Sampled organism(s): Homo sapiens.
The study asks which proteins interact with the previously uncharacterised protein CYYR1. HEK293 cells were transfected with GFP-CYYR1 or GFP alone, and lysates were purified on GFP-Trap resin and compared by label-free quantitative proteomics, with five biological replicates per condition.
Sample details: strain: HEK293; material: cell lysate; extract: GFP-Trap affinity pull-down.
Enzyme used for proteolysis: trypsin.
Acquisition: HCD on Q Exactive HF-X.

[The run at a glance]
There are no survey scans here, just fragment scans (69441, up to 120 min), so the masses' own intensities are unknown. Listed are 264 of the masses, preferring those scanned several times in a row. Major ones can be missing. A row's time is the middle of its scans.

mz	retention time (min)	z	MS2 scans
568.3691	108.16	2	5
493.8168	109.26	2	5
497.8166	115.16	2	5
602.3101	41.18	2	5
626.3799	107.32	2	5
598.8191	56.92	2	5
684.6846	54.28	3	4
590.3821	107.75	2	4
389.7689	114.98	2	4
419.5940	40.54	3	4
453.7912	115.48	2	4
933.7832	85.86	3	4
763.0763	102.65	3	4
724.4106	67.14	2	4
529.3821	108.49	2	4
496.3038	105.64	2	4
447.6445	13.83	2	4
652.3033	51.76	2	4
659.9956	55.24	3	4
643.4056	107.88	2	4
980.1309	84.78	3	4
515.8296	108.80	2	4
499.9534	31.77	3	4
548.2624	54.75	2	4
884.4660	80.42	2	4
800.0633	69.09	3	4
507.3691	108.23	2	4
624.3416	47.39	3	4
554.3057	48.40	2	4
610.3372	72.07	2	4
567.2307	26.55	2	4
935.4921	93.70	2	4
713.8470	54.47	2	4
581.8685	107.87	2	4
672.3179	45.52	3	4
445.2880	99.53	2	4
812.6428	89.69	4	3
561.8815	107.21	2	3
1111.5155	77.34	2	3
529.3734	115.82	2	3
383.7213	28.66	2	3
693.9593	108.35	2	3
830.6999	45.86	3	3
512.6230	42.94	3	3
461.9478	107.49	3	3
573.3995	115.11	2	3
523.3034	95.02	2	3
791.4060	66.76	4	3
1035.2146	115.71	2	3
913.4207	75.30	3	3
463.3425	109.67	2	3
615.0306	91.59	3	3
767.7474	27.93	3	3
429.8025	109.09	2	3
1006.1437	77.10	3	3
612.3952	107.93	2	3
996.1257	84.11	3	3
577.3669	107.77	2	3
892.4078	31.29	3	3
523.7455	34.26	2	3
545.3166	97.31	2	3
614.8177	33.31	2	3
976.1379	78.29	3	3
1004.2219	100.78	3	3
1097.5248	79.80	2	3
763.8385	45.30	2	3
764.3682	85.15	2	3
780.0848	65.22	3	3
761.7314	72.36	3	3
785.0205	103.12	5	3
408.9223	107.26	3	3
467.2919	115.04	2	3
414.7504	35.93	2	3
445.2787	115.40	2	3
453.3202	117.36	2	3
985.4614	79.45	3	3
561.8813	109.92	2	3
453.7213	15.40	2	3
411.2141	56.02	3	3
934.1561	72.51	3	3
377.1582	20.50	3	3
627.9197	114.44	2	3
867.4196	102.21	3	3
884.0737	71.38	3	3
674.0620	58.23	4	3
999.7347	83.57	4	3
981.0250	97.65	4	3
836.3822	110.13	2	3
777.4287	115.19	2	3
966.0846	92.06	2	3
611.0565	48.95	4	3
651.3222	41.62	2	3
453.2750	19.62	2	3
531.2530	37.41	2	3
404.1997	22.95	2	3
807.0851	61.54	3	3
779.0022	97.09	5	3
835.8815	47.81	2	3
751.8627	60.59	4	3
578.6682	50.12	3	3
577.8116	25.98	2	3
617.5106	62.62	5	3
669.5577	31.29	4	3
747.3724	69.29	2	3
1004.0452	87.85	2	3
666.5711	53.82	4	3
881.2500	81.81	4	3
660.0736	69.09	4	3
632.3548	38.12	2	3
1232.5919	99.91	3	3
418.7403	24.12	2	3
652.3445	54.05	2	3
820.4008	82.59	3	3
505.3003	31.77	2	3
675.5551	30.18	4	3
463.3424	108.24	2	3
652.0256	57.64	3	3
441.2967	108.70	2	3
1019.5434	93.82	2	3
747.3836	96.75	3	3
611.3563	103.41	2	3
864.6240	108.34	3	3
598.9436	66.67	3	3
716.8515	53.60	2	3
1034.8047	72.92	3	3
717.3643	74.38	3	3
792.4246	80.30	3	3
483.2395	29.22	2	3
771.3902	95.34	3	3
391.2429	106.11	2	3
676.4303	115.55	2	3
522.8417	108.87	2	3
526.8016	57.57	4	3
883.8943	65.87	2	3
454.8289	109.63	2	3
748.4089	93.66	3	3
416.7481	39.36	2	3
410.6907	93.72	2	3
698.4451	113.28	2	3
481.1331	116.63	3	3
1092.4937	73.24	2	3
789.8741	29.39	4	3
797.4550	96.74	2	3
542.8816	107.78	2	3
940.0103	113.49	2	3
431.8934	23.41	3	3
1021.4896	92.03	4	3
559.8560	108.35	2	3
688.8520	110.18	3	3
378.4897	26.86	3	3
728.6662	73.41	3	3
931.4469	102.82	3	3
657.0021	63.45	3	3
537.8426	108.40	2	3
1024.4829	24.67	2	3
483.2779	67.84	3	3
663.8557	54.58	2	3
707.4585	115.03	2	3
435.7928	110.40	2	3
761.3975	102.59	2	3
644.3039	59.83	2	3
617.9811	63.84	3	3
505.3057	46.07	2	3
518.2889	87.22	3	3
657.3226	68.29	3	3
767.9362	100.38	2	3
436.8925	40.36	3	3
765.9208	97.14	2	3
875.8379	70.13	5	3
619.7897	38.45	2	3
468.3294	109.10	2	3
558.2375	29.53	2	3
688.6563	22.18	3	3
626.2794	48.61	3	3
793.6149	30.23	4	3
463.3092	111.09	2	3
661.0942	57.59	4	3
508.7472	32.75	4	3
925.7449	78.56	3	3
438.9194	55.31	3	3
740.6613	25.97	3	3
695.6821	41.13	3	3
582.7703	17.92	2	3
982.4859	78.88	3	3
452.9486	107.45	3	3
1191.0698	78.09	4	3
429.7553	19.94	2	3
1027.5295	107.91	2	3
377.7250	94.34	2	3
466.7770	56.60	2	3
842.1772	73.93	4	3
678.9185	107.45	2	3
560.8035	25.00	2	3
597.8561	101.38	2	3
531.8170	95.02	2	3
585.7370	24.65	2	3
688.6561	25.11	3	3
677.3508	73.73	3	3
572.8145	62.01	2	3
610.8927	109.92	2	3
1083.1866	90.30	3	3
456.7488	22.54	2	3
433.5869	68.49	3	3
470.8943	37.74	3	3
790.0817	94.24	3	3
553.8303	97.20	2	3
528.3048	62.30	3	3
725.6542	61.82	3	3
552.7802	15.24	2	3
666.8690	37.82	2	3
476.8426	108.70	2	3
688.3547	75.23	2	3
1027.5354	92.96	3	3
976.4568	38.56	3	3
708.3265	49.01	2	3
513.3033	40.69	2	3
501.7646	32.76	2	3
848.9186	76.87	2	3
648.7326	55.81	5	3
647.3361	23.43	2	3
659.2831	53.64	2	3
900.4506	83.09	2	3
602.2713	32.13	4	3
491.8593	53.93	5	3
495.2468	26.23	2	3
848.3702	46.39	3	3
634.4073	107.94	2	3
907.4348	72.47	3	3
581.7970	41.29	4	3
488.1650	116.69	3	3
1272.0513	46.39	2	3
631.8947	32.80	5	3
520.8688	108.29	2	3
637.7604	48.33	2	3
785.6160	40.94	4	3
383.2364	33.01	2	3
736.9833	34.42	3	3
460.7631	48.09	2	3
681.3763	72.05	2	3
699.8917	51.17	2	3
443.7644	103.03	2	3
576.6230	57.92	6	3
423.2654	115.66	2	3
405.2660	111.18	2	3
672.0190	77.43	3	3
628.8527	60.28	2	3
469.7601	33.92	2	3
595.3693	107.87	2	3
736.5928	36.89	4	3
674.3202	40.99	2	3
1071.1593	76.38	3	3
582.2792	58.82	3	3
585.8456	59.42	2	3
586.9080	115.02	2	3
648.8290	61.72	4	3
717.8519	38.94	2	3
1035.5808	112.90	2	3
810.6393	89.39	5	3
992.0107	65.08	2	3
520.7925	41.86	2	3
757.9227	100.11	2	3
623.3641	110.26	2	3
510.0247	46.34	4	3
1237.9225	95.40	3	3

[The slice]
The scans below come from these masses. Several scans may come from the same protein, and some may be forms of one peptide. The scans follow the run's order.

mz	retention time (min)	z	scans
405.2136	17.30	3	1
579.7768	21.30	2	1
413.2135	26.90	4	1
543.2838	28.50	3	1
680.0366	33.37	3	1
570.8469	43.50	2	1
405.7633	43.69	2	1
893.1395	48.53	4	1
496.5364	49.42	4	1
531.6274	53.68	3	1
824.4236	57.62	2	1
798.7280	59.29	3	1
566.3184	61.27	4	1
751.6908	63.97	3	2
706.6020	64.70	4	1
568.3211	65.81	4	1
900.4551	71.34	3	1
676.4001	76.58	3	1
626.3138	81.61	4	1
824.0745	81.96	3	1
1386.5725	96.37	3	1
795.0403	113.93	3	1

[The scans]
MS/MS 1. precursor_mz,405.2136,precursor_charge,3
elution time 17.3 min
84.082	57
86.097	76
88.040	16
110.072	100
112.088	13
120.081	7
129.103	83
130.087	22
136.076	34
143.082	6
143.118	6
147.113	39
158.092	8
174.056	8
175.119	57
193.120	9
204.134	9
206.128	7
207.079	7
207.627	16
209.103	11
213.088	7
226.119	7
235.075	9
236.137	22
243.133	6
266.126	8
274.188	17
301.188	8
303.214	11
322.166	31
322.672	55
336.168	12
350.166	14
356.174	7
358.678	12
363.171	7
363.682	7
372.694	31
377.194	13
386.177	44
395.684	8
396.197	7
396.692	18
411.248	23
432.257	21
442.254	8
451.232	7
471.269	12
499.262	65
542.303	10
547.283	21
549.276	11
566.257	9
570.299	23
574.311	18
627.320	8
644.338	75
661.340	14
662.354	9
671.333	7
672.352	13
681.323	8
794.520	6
Shortlist:
1. DRNLAPDEKR (99%)
Protein: Luc7-like protein 3 (LUC7L3, O95232)
Fragment annotation: 84.082 K-NH3 immonium, 86.097 L/I immonium, 88.040 a(1), 112.088 R-NH3 immonium, 158.092 y(1)-NH3, 175.119 y(1), 207.627 y(3)-H2O++, 303.214 y(2), 322.672 y(5)++, 386.177 b(3), 432.257 y(3), 471.269 a(4), 499.262 b(4), 542.303 a(5), 547.283 y(4), 570.299 b(5), 644.338 y(5)

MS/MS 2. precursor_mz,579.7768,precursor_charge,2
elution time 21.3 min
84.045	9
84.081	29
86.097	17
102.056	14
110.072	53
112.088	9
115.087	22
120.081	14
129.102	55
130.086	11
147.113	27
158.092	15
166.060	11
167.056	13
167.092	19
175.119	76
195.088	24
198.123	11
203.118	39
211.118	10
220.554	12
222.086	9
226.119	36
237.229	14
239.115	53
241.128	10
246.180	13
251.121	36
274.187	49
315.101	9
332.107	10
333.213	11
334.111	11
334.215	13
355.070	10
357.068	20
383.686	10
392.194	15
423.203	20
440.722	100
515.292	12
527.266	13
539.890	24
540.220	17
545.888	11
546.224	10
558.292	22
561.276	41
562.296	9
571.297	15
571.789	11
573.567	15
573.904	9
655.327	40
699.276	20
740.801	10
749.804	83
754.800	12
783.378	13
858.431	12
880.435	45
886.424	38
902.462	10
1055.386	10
Shortlist:
1. FMPQGAGGHTR (99%)
Protein: Radical S-adenosyl methionine domain-containing protein 1, mitochondrial (RSAD1, Q9HA92)
Fragment annotation: 84.045 Q-NH3 immonium, 110.072 H immonium, 112.088 R-NH3 immonium, 120.081 F immonium, 158.092 y(1)-NH3, 175.119 y(1), 251.121 a(2), 383.686 y(8)-NH3++, 392.194 y(8)++, 440.722 y(9)++, 527.266 y(5), 655.327 y(7), 783.378 y(8), 880.435 y(9)

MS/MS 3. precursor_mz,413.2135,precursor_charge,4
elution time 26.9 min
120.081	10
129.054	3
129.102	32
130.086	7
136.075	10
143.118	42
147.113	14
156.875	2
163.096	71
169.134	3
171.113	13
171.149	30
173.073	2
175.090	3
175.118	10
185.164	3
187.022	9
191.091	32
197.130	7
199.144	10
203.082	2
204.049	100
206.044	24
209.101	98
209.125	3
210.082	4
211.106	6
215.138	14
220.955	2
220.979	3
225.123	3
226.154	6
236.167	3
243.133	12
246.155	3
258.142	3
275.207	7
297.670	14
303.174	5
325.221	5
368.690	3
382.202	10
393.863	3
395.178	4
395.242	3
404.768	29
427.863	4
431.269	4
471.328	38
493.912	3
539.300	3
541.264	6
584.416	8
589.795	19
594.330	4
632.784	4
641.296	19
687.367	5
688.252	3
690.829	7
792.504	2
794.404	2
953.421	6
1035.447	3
Shortlist:
1. AVVVCPKDEDYKQR (99%)
Protein: Heterogeneous nuclear ribonucleoprotein U (HNRNPU, Q00839)
Fragment annotation: 136.075 Y immonium, 143.118 a(2), 171.113 b(2), 175.118 y(1), 297.670 y(4)++, 303.174 y(2), 427.863 y(10)+++, 431.269 y(3), 493.912 y(12)+++, 541.264 y(8)++, 589.795 y(9)++, 594.330 y(4), 632.784 y(10)-NH3++, 641.296 y(10)++, 690.829 y(11)++, 953.421 y(7)

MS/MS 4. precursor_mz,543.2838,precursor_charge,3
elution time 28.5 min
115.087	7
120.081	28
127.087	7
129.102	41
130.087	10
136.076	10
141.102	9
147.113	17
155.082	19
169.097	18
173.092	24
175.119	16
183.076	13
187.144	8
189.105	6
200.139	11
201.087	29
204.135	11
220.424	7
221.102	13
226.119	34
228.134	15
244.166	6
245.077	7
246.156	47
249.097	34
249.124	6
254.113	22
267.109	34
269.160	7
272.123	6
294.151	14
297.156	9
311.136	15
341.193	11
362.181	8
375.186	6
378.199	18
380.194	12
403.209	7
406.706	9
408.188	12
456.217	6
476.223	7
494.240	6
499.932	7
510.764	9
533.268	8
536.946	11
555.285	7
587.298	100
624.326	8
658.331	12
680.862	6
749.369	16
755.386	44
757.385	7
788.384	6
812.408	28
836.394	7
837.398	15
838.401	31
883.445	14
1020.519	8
Shortlist: none found

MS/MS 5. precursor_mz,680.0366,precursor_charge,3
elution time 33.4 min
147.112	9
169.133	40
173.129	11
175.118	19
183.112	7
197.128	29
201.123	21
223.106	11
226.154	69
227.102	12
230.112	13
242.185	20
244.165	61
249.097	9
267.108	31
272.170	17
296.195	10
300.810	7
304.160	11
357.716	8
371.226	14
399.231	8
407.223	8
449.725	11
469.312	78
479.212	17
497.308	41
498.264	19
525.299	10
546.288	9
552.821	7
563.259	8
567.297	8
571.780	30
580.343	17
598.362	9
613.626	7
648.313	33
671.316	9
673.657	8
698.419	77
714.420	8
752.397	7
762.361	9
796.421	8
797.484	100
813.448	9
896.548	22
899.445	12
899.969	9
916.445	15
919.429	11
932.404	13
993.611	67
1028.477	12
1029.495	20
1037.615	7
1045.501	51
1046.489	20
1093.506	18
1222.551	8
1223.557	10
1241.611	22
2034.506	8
Shortlist:
1. IKELNNTCEPVVTQPKPK (99%)
Protein: Heat shock protein 105 kDa (HSPH1, Q92598)
Fragment annotation: 147.112 y(1), 169.133 internal PV-CO, 173.129 internal VT-CO, 183.112 internal VT-H2O, 197.128 internal PV, 201.123 internal VT, 226.154 y(2)-H2O, 227.102 internal EP, 230.112 internal TQ, 242.185 b(2), 244.165 y(2), 296.195 internal PVV, 371.226 b(3), 407.223 b(7)++, 449.725 b(8)-H2O++, 469.312 y(4), 497.308 y(9)++, 525.299 internal PVVTQ, 552.821 y(10)-H2O++, 563.259 b(10)-NH3++, 571.780 b(10)++, 580.343 b(5)-H2O, 598.362 b(5), 698.419 y(6), 796.421 b(7)-NH3, 797.484 y(7), 813.448 b(7), 896.548 y(8), 899.445 b(8)-NH3, 916.445 b(8), 993.611 y(9), 1028.477 b(9)-NH3, 1045.501 b(9), 1241.611 b(11)

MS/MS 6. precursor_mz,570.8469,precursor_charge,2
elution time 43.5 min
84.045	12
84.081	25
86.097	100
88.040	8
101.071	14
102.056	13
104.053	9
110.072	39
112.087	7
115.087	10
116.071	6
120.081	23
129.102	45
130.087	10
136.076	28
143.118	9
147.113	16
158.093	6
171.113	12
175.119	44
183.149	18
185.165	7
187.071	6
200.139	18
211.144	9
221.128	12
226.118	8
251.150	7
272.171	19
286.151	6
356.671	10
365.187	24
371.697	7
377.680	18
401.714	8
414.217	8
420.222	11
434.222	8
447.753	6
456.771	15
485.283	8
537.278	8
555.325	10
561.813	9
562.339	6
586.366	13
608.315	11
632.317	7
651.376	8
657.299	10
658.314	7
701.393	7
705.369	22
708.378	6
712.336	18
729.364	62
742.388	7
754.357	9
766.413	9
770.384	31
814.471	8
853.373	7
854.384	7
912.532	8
Shortlist:
1. LGRLDAVLQR (99%)
Protein: Protein PML (PML, P29590)
Fragment annotation: 84.045 Q-NH3 immonium, 86.097 L/I immonium, 88.040 D immonium, 101.071 Q immonium, 112.087 R-NH3 immonium, 143.118 a(2), 158.093 y(1)-NH3, 171.113 b(2), 175.119 y(1), 286.151 y(2)-NH3, 555.325 b(5), 586.366 y(5), 701.393 y(6), 814.471 y(7)

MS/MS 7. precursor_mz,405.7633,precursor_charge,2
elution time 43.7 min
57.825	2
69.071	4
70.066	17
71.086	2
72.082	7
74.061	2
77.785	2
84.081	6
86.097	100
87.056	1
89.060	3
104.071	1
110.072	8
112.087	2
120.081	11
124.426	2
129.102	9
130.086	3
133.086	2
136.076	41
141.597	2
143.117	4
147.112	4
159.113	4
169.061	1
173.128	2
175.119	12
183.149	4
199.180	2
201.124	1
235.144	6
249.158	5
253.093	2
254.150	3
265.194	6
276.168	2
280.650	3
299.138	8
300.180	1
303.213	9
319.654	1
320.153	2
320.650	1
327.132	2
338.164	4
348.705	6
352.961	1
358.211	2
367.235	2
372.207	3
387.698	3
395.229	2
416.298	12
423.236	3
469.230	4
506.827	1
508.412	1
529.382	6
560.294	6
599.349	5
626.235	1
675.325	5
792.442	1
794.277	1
Shortlist:
1. [Gln->pyro-Glu]-QGILLKR (95%)
Protein: Arf-GAP with GTPase, ANK repeat and PH domain-containing protein 3 (AGAP3, Q96P47) (or a close relative)
Fragment annotation: 84.081 K-NH3 immonium, 86.097 L/I immonium, 112.087 R-NH3 immonium, 169.061 b(2), 175.119 y(1), 254.150 a(3), 265.194 y(4)++, 303.213 y(2), 367.235 a(4), 395.229 b(4), 416.298 y(3), 529.382 y(4)

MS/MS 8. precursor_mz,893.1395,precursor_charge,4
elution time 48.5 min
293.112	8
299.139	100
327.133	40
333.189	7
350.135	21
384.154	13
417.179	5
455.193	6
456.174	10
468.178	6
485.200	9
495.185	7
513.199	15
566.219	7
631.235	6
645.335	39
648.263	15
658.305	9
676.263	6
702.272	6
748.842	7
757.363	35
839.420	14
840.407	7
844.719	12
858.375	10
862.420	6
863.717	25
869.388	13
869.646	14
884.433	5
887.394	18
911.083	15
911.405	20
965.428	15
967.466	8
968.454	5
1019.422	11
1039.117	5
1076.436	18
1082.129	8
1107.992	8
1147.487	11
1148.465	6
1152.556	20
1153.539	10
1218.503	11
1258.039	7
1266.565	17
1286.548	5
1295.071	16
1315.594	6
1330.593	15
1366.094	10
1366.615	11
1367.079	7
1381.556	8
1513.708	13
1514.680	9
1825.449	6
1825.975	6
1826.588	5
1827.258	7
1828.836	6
Shortlist:
1. YYEGYYAAGPGYGGRNDSDPTYGQQGHPNTWK (99%)
Protein: Lipoma-preferred partner (LPP, Q93052)
Fragment annotation: 293.112 internal YE, 299.139 a(2), 327.133 b(2), 333.189 y(2), 350.135 internal YEG, 384.154 internal GYY, 455.193 internal GYYA, 456.174 b(3), 485.200 a(4), 495.185 b(4)-H2O, 513.199 b(4), 645.335 y(5), 648.263 a(5), 658.305 y(11)++, 676.263 b(5), 748.842 y(13)-NH3++, 757.363 y(13)++, 839.420 y(7), 844.719 y(23)+++, 858.375 y(15)++, 863.717 y(24)+++, 887.394 y(25)+++, 911.083 y(26)+++, 965.428 y(27)+++, 967.466 y(8), 1107.992 y(20)++, 1152.556 y(10), 1258.039 y(23)-NH3++, 1266.565 y(23)++, 1286.548 y(24)-NH3++, 1295.071 y(24)++, 1315.594 y(11), 1330.593 y(25)++, 1366.094 b(25)++, 1513.708 y(13)

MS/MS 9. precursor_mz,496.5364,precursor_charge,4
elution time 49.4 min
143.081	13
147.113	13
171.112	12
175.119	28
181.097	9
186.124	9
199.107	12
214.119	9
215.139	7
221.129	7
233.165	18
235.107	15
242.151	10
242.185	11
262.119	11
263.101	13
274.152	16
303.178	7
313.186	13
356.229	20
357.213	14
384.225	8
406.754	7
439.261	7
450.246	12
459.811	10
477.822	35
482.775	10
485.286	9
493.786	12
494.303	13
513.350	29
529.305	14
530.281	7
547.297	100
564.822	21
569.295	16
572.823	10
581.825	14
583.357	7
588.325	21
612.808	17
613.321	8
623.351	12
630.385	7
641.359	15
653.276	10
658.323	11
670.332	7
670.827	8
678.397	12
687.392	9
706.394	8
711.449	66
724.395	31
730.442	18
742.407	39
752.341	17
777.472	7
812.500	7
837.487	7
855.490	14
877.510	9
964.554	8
Shortlist:
1. ELRIETIAASSTPTPIRK (99%)
Protein: Arf-GAP with GTPase, ANK repeat and PH domain-containing protein 3 (AGAP3, Q96P47)
Fragment annotation: 147.113 y(1), 215.139 a(2), 356.229 y(6)++, 357.213 internal TIAA, 406.754 y(7)++, 493.786 y(9)++, 494.303 b(4)-H2O, 513.350 y(4), 529.305 y(10)++, 564.822 y(11)++, 623.351 b(5)-H2O, 641.359 b(5), 711.449 y(6), 724.395 b(6)-H2O, 742.407 b(6), 812.500 y(7), 837.487 b(7)-H2O, 855.490 b(7)

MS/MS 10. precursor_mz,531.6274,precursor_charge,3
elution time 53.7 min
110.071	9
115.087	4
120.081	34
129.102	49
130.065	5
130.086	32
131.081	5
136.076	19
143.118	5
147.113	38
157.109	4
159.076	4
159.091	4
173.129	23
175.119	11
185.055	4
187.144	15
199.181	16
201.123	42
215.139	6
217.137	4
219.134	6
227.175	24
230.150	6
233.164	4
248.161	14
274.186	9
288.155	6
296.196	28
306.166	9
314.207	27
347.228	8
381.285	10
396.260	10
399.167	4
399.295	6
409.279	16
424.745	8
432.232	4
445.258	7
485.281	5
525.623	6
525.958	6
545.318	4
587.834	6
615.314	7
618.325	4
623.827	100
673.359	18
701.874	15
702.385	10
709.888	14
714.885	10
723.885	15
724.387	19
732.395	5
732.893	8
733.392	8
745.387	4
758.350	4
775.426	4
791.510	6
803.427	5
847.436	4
Shortlist:
1. RQFLFRPWDVTK (99%)
Protein: Ubiquitin-like modifier-activating enzyme 1 (UBA1, P22314)
Fragment annotation: 120.081 F immonium, 129.102 y(1)-H2O, 130.086 y(1)-NH3, 147.113 y(1), 159.091 W immonium, 173.129 internal VT-CO, 201.123 internal VT, 230.150 y(2)-H2O, 248.161 y(2), 347.228 y(3), 399.167 internal PWD, 424.745 b(6)++, 432.232 b(3), 525.623 prec-H2O+++, 525.958 prec-H2O+++ 13C, 545.318 b(4), 615.314 b(9)-NH3++, 623.827 b(9)++, 673.359 b(10)++, 709.888 y(11)-H2O++, 714.885 b(11)-H2O++, 723.885 b(11)++, 724.387 b(11)++ 13C, 745.387 y(6)

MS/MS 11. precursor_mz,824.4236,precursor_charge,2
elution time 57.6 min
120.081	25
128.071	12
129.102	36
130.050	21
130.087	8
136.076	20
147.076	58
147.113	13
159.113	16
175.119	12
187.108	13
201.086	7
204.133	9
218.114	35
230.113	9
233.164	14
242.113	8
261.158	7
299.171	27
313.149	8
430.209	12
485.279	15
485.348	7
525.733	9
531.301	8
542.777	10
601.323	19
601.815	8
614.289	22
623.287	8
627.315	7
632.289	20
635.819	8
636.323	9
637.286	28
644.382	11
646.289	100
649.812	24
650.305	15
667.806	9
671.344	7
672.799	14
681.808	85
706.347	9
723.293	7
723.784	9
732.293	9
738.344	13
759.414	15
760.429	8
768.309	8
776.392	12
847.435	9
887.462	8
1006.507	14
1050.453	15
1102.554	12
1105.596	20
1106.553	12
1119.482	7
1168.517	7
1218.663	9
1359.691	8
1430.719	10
Shortlist:
1. RNFILDQTNVSAAAQ (99%)
Protein: Heterogeneous nuclear ribonucleoprotein U (HNRNPU, Q00839)
Fragment annotation: 120.081 F immonium, 130.050 y(1)-NH3, 147.076 y(1), 201.086 y(2)-NH3, 218.114 y(2), 230.113 internal SAA, 531.301 b(4), 542.777 b(9)-H2O++, 601.323 b(10)++, 635.819 b(11)-H2O++, 636.323 b(11)-NH3++, 644.382 b(5), 671.344 b(12)-H2O++, 759.414 b(6), 887.462 b(7), 1102.554 b(9), 1359.691 b(12), 1430.719 b(13)

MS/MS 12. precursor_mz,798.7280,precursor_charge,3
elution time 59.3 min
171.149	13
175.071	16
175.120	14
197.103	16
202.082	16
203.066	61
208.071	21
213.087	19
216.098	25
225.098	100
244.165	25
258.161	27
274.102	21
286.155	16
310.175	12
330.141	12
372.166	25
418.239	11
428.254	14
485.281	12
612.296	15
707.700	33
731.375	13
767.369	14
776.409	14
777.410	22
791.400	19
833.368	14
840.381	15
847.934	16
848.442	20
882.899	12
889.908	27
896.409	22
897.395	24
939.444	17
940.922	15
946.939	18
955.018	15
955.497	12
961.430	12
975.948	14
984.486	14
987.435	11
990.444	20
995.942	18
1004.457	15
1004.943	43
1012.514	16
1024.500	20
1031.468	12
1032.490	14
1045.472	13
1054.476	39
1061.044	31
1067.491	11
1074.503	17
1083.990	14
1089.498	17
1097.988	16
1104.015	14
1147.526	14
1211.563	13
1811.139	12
Shortlist:
1. SDAPDTLLLEKHADYIASYGSK (90%)
Protein: Geranylgeranyl transferase type-2 subunit beta (RABGGTB, P53611)
Fragment annotation: 175.071 a(2), 203.066 b(2), 274.102 b(3), 612.296 y(6), 707.700 y(19)+++, 731.375 y(20)+++, 791.400 y(14)++, 847.934 y(15)++, 848.442 y(15)++ 13C, 1012.514 y(18)++, 1061.044 y(19)++, 1074.503 y(10), 1211.563 y(11)

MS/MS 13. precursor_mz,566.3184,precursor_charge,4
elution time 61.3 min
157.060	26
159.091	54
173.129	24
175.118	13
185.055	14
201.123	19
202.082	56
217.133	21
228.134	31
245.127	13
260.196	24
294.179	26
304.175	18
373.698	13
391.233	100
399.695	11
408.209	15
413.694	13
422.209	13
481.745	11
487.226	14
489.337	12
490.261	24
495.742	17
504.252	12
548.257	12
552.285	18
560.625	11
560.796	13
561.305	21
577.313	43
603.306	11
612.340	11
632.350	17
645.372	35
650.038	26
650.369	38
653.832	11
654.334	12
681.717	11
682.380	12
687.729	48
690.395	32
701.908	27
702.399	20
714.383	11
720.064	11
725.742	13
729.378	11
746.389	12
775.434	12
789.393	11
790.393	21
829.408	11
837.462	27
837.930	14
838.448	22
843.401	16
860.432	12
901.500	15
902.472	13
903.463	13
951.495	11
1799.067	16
Shortlist:
1. SNLNRQFLFRPWDVTKLK (99%)
Protein: Ubiquitin-like modifier-activating enzyme 1 (UBA1, P22314)
Fragment annotation: 159.091 W immonium, 185.055 b(2)-NH3, 202.082 b(2), 260.196 y(2), 422.209 b(7)-NH3++, 489.337 y(4), 552.285 b(9)-NH3++, 560.796 b(9)++, 645.372 y(10)++, 650.038 y(15)+++, 650.369 y(15)+++ 13C, 687.729 y(16)+++, 701.908 y(11)++, 725.742 y(17)+++, 775.434 y(12)++, 829.408 b(13)-NH3++, 837.930 b(13)++, 843.401 b(7)-NH3, 860.432 b(7)
Looks chimeric with: RFKEANNFLWPFK/3 at m/z 566.30, with 294.179 y(2), 304.175 b(2), 391.233 y(3), 577.313 y(4), 632.350 b(5), 690.395 y(5), 746.389 b(6), 837.462 y(6)

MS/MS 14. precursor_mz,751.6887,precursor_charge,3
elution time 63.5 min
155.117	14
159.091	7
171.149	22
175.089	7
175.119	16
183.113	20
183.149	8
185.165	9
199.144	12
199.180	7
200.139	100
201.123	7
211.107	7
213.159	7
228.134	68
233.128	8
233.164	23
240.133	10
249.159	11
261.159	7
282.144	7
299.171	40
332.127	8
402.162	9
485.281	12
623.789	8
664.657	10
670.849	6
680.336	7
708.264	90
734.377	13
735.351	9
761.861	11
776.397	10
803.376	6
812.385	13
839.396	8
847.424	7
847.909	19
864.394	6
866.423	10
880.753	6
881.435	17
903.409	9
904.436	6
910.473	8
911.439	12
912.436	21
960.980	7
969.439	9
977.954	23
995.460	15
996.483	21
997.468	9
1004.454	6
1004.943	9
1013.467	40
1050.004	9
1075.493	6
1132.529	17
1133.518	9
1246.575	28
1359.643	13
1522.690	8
Shortlist:
1. NLAMEATYINHNFSQQCLR (99%)
Protein: Eukaryotic translation initiation factor 3 subunit D (EIF3D, O15371)
Fragment annotation: 175.119 y(1), 200.139 a(2), 211.107 b(2)-NH3, 228.134 b(2), 282.144 b(3)-NH3, 299.171 b(3), 332.127 internal AME, 623.789 y(10)++, 680.336 y(11)++, 761.861 y(12)++, 803.376 y(13)-H2O++, 812.385 y(13)++, 839.396 y(14)-NH3++, 847.909 y(14)++, 864.394 y(7)-NH3, 881.435 y(7), 903.409 y(15)-H2O++, 912.436 y(15)++, 969.439 y(16)-NH3++, 977.954 y(16)++, 995.460 y(8), 1004.454 y(17)-H2O++, 1004.943 y(17)-NH3++, 1013.467 y(17)++, 1132.529 y(9), 1246.575 y(10), 1359.643 y(11)

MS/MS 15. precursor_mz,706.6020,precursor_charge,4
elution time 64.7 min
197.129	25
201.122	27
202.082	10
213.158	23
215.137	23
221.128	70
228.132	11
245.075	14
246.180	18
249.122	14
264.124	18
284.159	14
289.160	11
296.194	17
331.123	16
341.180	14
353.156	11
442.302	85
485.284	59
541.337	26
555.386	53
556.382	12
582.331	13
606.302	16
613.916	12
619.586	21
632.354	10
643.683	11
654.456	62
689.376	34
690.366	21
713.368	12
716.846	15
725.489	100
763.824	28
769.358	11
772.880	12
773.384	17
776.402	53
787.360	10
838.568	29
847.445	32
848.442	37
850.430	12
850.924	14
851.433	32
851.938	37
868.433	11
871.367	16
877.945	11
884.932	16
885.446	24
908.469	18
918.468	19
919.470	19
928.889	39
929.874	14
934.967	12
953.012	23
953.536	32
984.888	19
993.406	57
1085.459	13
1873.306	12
Shortlist:
1. TNHEDSDKDHSFLTNDELAVLPVVK (90%)
Protein: Tyrosine-protein phosphatase non-receptor type 13 (PTPN13, Q12923)
Fragment annotation: 246.180 y(2), 296.194 internal PVV, 331.123 internal TND, 353.156 b(3), 442.302 y(4), 555.386 y(5), 619.586 b(16)+++, 654.456 y(6), 725.489 y(7), 763.824 b(13)++, 838.568 y(8), 871.367 b(15)++, 928.889 b(16)++, 984.888 b(17)-NH3++, 993.406 b(17)++, 1085.459 b(19)++

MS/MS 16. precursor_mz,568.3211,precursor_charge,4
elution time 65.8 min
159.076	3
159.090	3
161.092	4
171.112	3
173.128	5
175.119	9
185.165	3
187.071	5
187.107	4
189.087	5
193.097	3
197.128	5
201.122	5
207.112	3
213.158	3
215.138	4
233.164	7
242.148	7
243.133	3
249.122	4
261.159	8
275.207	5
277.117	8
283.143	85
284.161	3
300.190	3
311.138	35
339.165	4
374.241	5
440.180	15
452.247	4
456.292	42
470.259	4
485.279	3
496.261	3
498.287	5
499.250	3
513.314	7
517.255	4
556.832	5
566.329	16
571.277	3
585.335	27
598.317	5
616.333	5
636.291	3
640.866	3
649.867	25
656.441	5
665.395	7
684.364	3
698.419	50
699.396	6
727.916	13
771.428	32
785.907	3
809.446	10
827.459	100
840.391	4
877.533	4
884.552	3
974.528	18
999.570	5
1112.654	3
Shortlist:
1. STLQSVISGVGELDLDKGPVKK (99%)
Protein: Centrosomal protein of 41 kDa (CEP41, Q9BYV8)
Fragment annotation: 161.092 a(2), 189.087 b(2), 275.207 y(2), 284.161 b(3)-H2O, 300.190 internal SVI, 499.250 b(5)-H2O, 517.255 b(5), 556.832 y(10)++, 585.335 y(17)+++, 598.317 b(6)-H2O, 616.333 b(6), 640.866 y(12)-H2O++, 649.867 y(12)++, 656.441 y(6), 699.396 y(13)++, 727.916 y(14)++, 771.428 y(15)++, 884.552 y(8), 999.570 y(9), 1112.654 y(10)

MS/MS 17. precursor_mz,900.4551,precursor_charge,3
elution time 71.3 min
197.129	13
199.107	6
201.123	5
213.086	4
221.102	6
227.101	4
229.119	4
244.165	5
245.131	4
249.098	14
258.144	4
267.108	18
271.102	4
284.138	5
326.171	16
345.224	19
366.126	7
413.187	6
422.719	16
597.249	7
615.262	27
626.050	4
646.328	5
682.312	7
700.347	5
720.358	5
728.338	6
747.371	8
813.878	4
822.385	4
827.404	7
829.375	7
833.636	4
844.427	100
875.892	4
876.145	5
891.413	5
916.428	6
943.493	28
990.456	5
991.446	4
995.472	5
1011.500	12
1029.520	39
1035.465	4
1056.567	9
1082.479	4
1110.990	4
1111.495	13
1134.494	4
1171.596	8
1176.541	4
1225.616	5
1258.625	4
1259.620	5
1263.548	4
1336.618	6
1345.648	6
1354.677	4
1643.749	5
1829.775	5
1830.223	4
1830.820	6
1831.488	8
Shortlist:
1. TKVENGEGTIPVESSDIVPTWDGIR (90%)
Protein: Double-stranded RNA-specific adenosine deaminase (ADAR, P55265)
Fragment annotation: 197.129 internal PV, 199.107 internal PT, 201.123 internal VE-CO, 229.119 internal VE, 326.171 internal PVE, 345.224 y(3), 422.719 y(7)++, 615.262 internal PVESSD, 646.328 y(5), 747.371 y(6), 813.878 b(16)-NH3++, 822.385 b(16)++, 827.404 y(7)-NH3, 844.427 y(7), 916.428 b(9), 943.493 y(8), 1011.500 b(10)-H2O, 1029.520 b(10), 1056.567 y(9), 1171.596 y(10), 1225.616 b(12), 1258.625 y(11), 1259.620 y(11) 13C, 1345.648 y(12), 1354.677 b(13), 1643.749 b(16)

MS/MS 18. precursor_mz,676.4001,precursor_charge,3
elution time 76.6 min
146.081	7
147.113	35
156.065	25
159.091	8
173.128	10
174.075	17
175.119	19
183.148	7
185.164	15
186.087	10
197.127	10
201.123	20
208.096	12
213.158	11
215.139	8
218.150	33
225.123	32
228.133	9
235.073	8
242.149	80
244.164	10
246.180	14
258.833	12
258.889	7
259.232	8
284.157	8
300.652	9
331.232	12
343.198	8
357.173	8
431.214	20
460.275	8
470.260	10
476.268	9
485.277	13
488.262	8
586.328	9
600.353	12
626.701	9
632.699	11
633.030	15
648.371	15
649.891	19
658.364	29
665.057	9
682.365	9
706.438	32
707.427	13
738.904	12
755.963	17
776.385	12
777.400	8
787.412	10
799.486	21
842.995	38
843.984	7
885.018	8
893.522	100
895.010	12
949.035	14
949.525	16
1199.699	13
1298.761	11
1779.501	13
Shortlist:
1. LQTSSVLVSGLRGLGVEIAK (99%)
Protein: Ubiquitin-like modifier-activating enzyme 1 (UBA1, P22314)
Fragment annotation: 147.113 y(1), 185.164 internal VL-CO, 201.123 y(2)-NH3, 213.158 internal VL, 218.150 y(2), 225.123 b(2)-NH3, 228.133 internal GLG, 242.149 b(2), 331.232 y(3), 343.198 b(3), 460.275 y(4), 600.353 y(12)++, 649.891 y(13)++, 706.438 y(14)++, 755.963 y(15)++, 799.486 y(16)++, 842.995 y(17)++, 885.018 y(18)-NH3++, 893.522 y(18)++, 949.035 y(19)-NH3++, 1199.699 y(12), 1298.761 b(13)

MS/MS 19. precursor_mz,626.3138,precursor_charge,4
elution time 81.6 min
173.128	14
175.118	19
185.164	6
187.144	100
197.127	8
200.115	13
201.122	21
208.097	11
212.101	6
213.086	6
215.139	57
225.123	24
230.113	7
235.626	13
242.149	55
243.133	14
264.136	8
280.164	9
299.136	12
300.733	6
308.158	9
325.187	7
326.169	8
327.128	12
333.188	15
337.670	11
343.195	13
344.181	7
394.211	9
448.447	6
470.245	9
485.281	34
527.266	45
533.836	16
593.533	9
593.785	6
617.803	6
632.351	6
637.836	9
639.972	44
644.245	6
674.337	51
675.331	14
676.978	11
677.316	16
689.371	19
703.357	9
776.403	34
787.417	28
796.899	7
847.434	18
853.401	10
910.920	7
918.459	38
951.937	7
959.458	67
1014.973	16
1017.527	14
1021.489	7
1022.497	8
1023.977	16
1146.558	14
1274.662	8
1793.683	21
Shortlist:
1. IQTLEPDNWMKEVMLFGHGTR (99%)
Protein: Radical S-adenosyl methionine domain-containing protein 1, mitochondrial (RSAD1, Q9HA92)
Fragment annotation: 175.118 y(1), 187.144 internal TL-CO, 197.127 internal TL-H2O, 212.101 internal QT-H2O, 213.086 internal PD, 215.139 internal TL, 225.123 b(2)-NH3, 230.113 internal QT, 235.626 y(4)++, 242.149 b(2), 243.133 internal LE, 264.136 y(5)++, 325.187 b(3)-H2O, 326.169 b(3)-NH3, 327.128 internal PDN, 333.188 y(3), 337.670 y(6)++, 343.195 b(3), 344.181 internal TLE, 394.211 y(7)++, 470.245 y(4), 527.266 y(5), 637.836 y(11)++, 639.972 y(16)+++, 644.245 internal PDNWM, 674.337 y(6), 703.357 y(12)++, 787.417 y(7), 910.920 y(15)++, 918.459 y(8), 959.458 y(16)++, 1014.973 y(17)-H2O++, 1017.527 y(9), 1023.977 y(17)++, 1146.558 y(10), 1274.662 y(11)

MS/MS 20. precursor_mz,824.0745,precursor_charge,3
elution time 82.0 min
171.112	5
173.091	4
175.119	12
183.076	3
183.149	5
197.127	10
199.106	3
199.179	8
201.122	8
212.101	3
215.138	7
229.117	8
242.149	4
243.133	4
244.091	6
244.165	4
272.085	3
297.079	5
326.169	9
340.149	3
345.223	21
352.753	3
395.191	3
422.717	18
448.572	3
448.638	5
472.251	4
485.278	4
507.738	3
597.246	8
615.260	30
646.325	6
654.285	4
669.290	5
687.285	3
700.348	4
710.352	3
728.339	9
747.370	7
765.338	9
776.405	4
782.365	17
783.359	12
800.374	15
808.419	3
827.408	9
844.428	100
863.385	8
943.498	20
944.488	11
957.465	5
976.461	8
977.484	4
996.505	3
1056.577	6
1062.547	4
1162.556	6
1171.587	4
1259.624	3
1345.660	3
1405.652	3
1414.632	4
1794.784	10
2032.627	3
Against scan 17, the neutral mass is about 229.14 Da lighter. Recurring here: that scan's y(5), y(6), y(7), y(7)++, y(8), y(9), y(10) and y(12). Moved by the same mass: that scan's b(9) to 687.285 (b(7) here), b(10) to 800.374 (b(8) here), b(16) to 1414.632 (b(14) here).
Shortlist:
1. VENGEGTIPVESSDIVPTWDGIR (99%)
Protein: Double-stranded RNA-specific adenosine deaminase (ADAR, P55265)
Fragment annotation: 171.112 internal GI, 175.119 y(1), 197.127 internal PV, 199.106 internal PT, 201.122 a(2), 215.138 internal TI, 229.117 b(2), 244.091 internal EN, 326.169 internal PVE, 345.223 y(3), 422.717 y(7)++, 472.251 y(8)++, 615.260 internal PVESSD, 646.325 y(5), 669.290 b(7)-H2O, 687.285 b(7), 747.370 y(6), 782.365 b(8)-H2O, 783.359 b(8)-NH3, 800.374 b(8), 827.408 y(7)-NH3, 844.428 y(7), 943.498 y(8), 996.505 b(10), 1056.577 y(9), 1171.587 y(10), 1345.660 y(12), 1414.632 b(14)

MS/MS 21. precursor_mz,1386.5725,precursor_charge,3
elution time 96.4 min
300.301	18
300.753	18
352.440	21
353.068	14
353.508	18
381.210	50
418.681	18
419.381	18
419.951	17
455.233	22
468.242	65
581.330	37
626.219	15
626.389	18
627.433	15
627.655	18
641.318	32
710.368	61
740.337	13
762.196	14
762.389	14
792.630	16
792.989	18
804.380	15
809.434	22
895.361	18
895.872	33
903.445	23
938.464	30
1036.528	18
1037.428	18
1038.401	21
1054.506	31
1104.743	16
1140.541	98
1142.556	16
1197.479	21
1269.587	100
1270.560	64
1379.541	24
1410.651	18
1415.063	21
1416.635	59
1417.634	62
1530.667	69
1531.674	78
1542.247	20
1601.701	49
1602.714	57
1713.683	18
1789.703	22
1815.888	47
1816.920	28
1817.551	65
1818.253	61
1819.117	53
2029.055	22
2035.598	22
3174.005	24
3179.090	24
Shortlist:
1. TCNCETEDYGEKFDENDVITCFANFESDEVELSYAK (90%)
Protein: Heterogeneous nuclear ribonucleoprotein U (HNRNPU, Q00839)
Fragment annotation: 381.210 y(3), 468.242 y(4), 581.330 y(5), 710.368 y(6), 809.434 y(7), 938.464 y(8), 1140.541 y(10), 1269.587 y(11), 1416.635 y(12), 1417.634 y(12) 13C, 1530.667 y(13), 1531.674 y(13) 13C, 1601.701 y(14), 1602.714 y(14) 13C

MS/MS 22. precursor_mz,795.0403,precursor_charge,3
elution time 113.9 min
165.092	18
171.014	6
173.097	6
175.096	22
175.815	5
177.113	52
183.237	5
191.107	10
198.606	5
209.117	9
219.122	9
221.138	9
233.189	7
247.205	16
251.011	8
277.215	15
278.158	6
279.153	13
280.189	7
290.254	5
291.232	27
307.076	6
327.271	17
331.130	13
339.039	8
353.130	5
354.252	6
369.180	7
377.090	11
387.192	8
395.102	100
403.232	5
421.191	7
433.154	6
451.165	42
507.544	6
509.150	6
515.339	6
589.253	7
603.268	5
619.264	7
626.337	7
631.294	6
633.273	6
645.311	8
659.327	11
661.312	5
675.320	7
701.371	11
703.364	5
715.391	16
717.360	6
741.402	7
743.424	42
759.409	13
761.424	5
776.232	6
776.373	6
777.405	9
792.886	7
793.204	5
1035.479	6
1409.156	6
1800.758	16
Shortlist: none found

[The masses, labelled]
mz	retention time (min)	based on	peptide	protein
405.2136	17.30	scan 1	DRNLAPDEKR	LUC7L3
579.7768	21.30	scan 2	FMPQGAGGHTR	RSAD1
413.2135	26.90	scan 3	AVVVCPKDEDYKQR	HNRNPU
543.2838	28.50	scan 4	unassigned	-
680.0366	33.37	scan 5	IKELNNTCEPVVTQPKPK	HSPH1
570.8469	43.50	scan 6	LGRLDAVLQR	PML
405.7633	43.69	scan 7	[Gln->pyro-Glu]-QGILLKR	AGAP3 (or a close relative)
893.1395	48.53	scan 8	YYEGYYAAGPGYGGRNDSDPTYGQQGHPNTWK	LPP
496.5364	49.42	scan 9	ELRIETIAASSTPTPIRK	AGAP3
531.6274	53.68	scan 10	RQFLFRPWDVTK	UBA1
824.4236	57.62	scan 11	RNFILDQTNVSAAAQ	HNRNPU
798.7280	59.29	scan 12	SDAPDTLLLEKHADYIASYGSK	RABGGTB
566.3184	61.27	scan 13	SNLNRQFLFRPWDVTKLK	UBA1
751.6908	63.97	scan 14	NLAMEATYINHNFSQQCLR	EIF3D
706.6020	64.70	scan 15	TNHEDSDKDHSFLTNDELAVLPVVK	PTPN13
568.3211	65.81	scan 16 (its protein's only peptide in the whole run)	STLQSVISGVGELDLDKGPVKK	CEP41 (rests on one peptide)
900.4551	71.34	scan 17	TKVENGEGTIPVESSDIVPTWDGIR	ADAR
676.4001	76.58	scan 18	LQTSSVLVSGLRGLGVEIAK	UBA1
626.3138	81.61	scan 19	IQTLEPDNWMKEVMLFGHGTR	RSAD1
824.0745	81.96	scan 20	VENGEGTIPVESSDIVPTWDGIR	ADAR
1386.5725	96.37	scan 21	TCNCETEDYGEKFDENDVITCFANFESDEVELSYAK	HNRNPU
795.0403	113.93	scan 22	unassigned	-

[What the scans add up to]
- Scans 2 and 19: 2 peptides of Radical S-adenosyl methionine domain-containing protein 1, mitochondrial (RSAD1, Q9HA92). These scans cover residues 307-317 and 321-341 of its 442 residues.
- Scans 3, 11 and 21: 3 peptides of Heterogeneous nuclear ribonucleoprotein U (HNRNPU, Q00839). These scans cover residues 388-423, 575-589 and 603-616 of its 825 residues.
- Scans 7 and 9: 2 peptides of Arf-GAP with GTPase, ANK repeat and PH domain-containing protein 3 (AGAP3, Q96P47). These scans cover residues 313-330 and 371-377 of its 875 residues. 1 of the peptides could also come from a close relative.
- Scans 10, 13 and 18: 3 peptides of Ubiquitin-like modifier-activating enzyme 1 (UBA1, P22314). These scans cover residues 70-89 and 511-528 of its 1058 residues.
- Scans 17 and 20: 2 peptides of Double-stranded RNA-specific adenosine deaminase (ADAR, P55265). These scans cover residues 1002-1026 of its 1226 residues.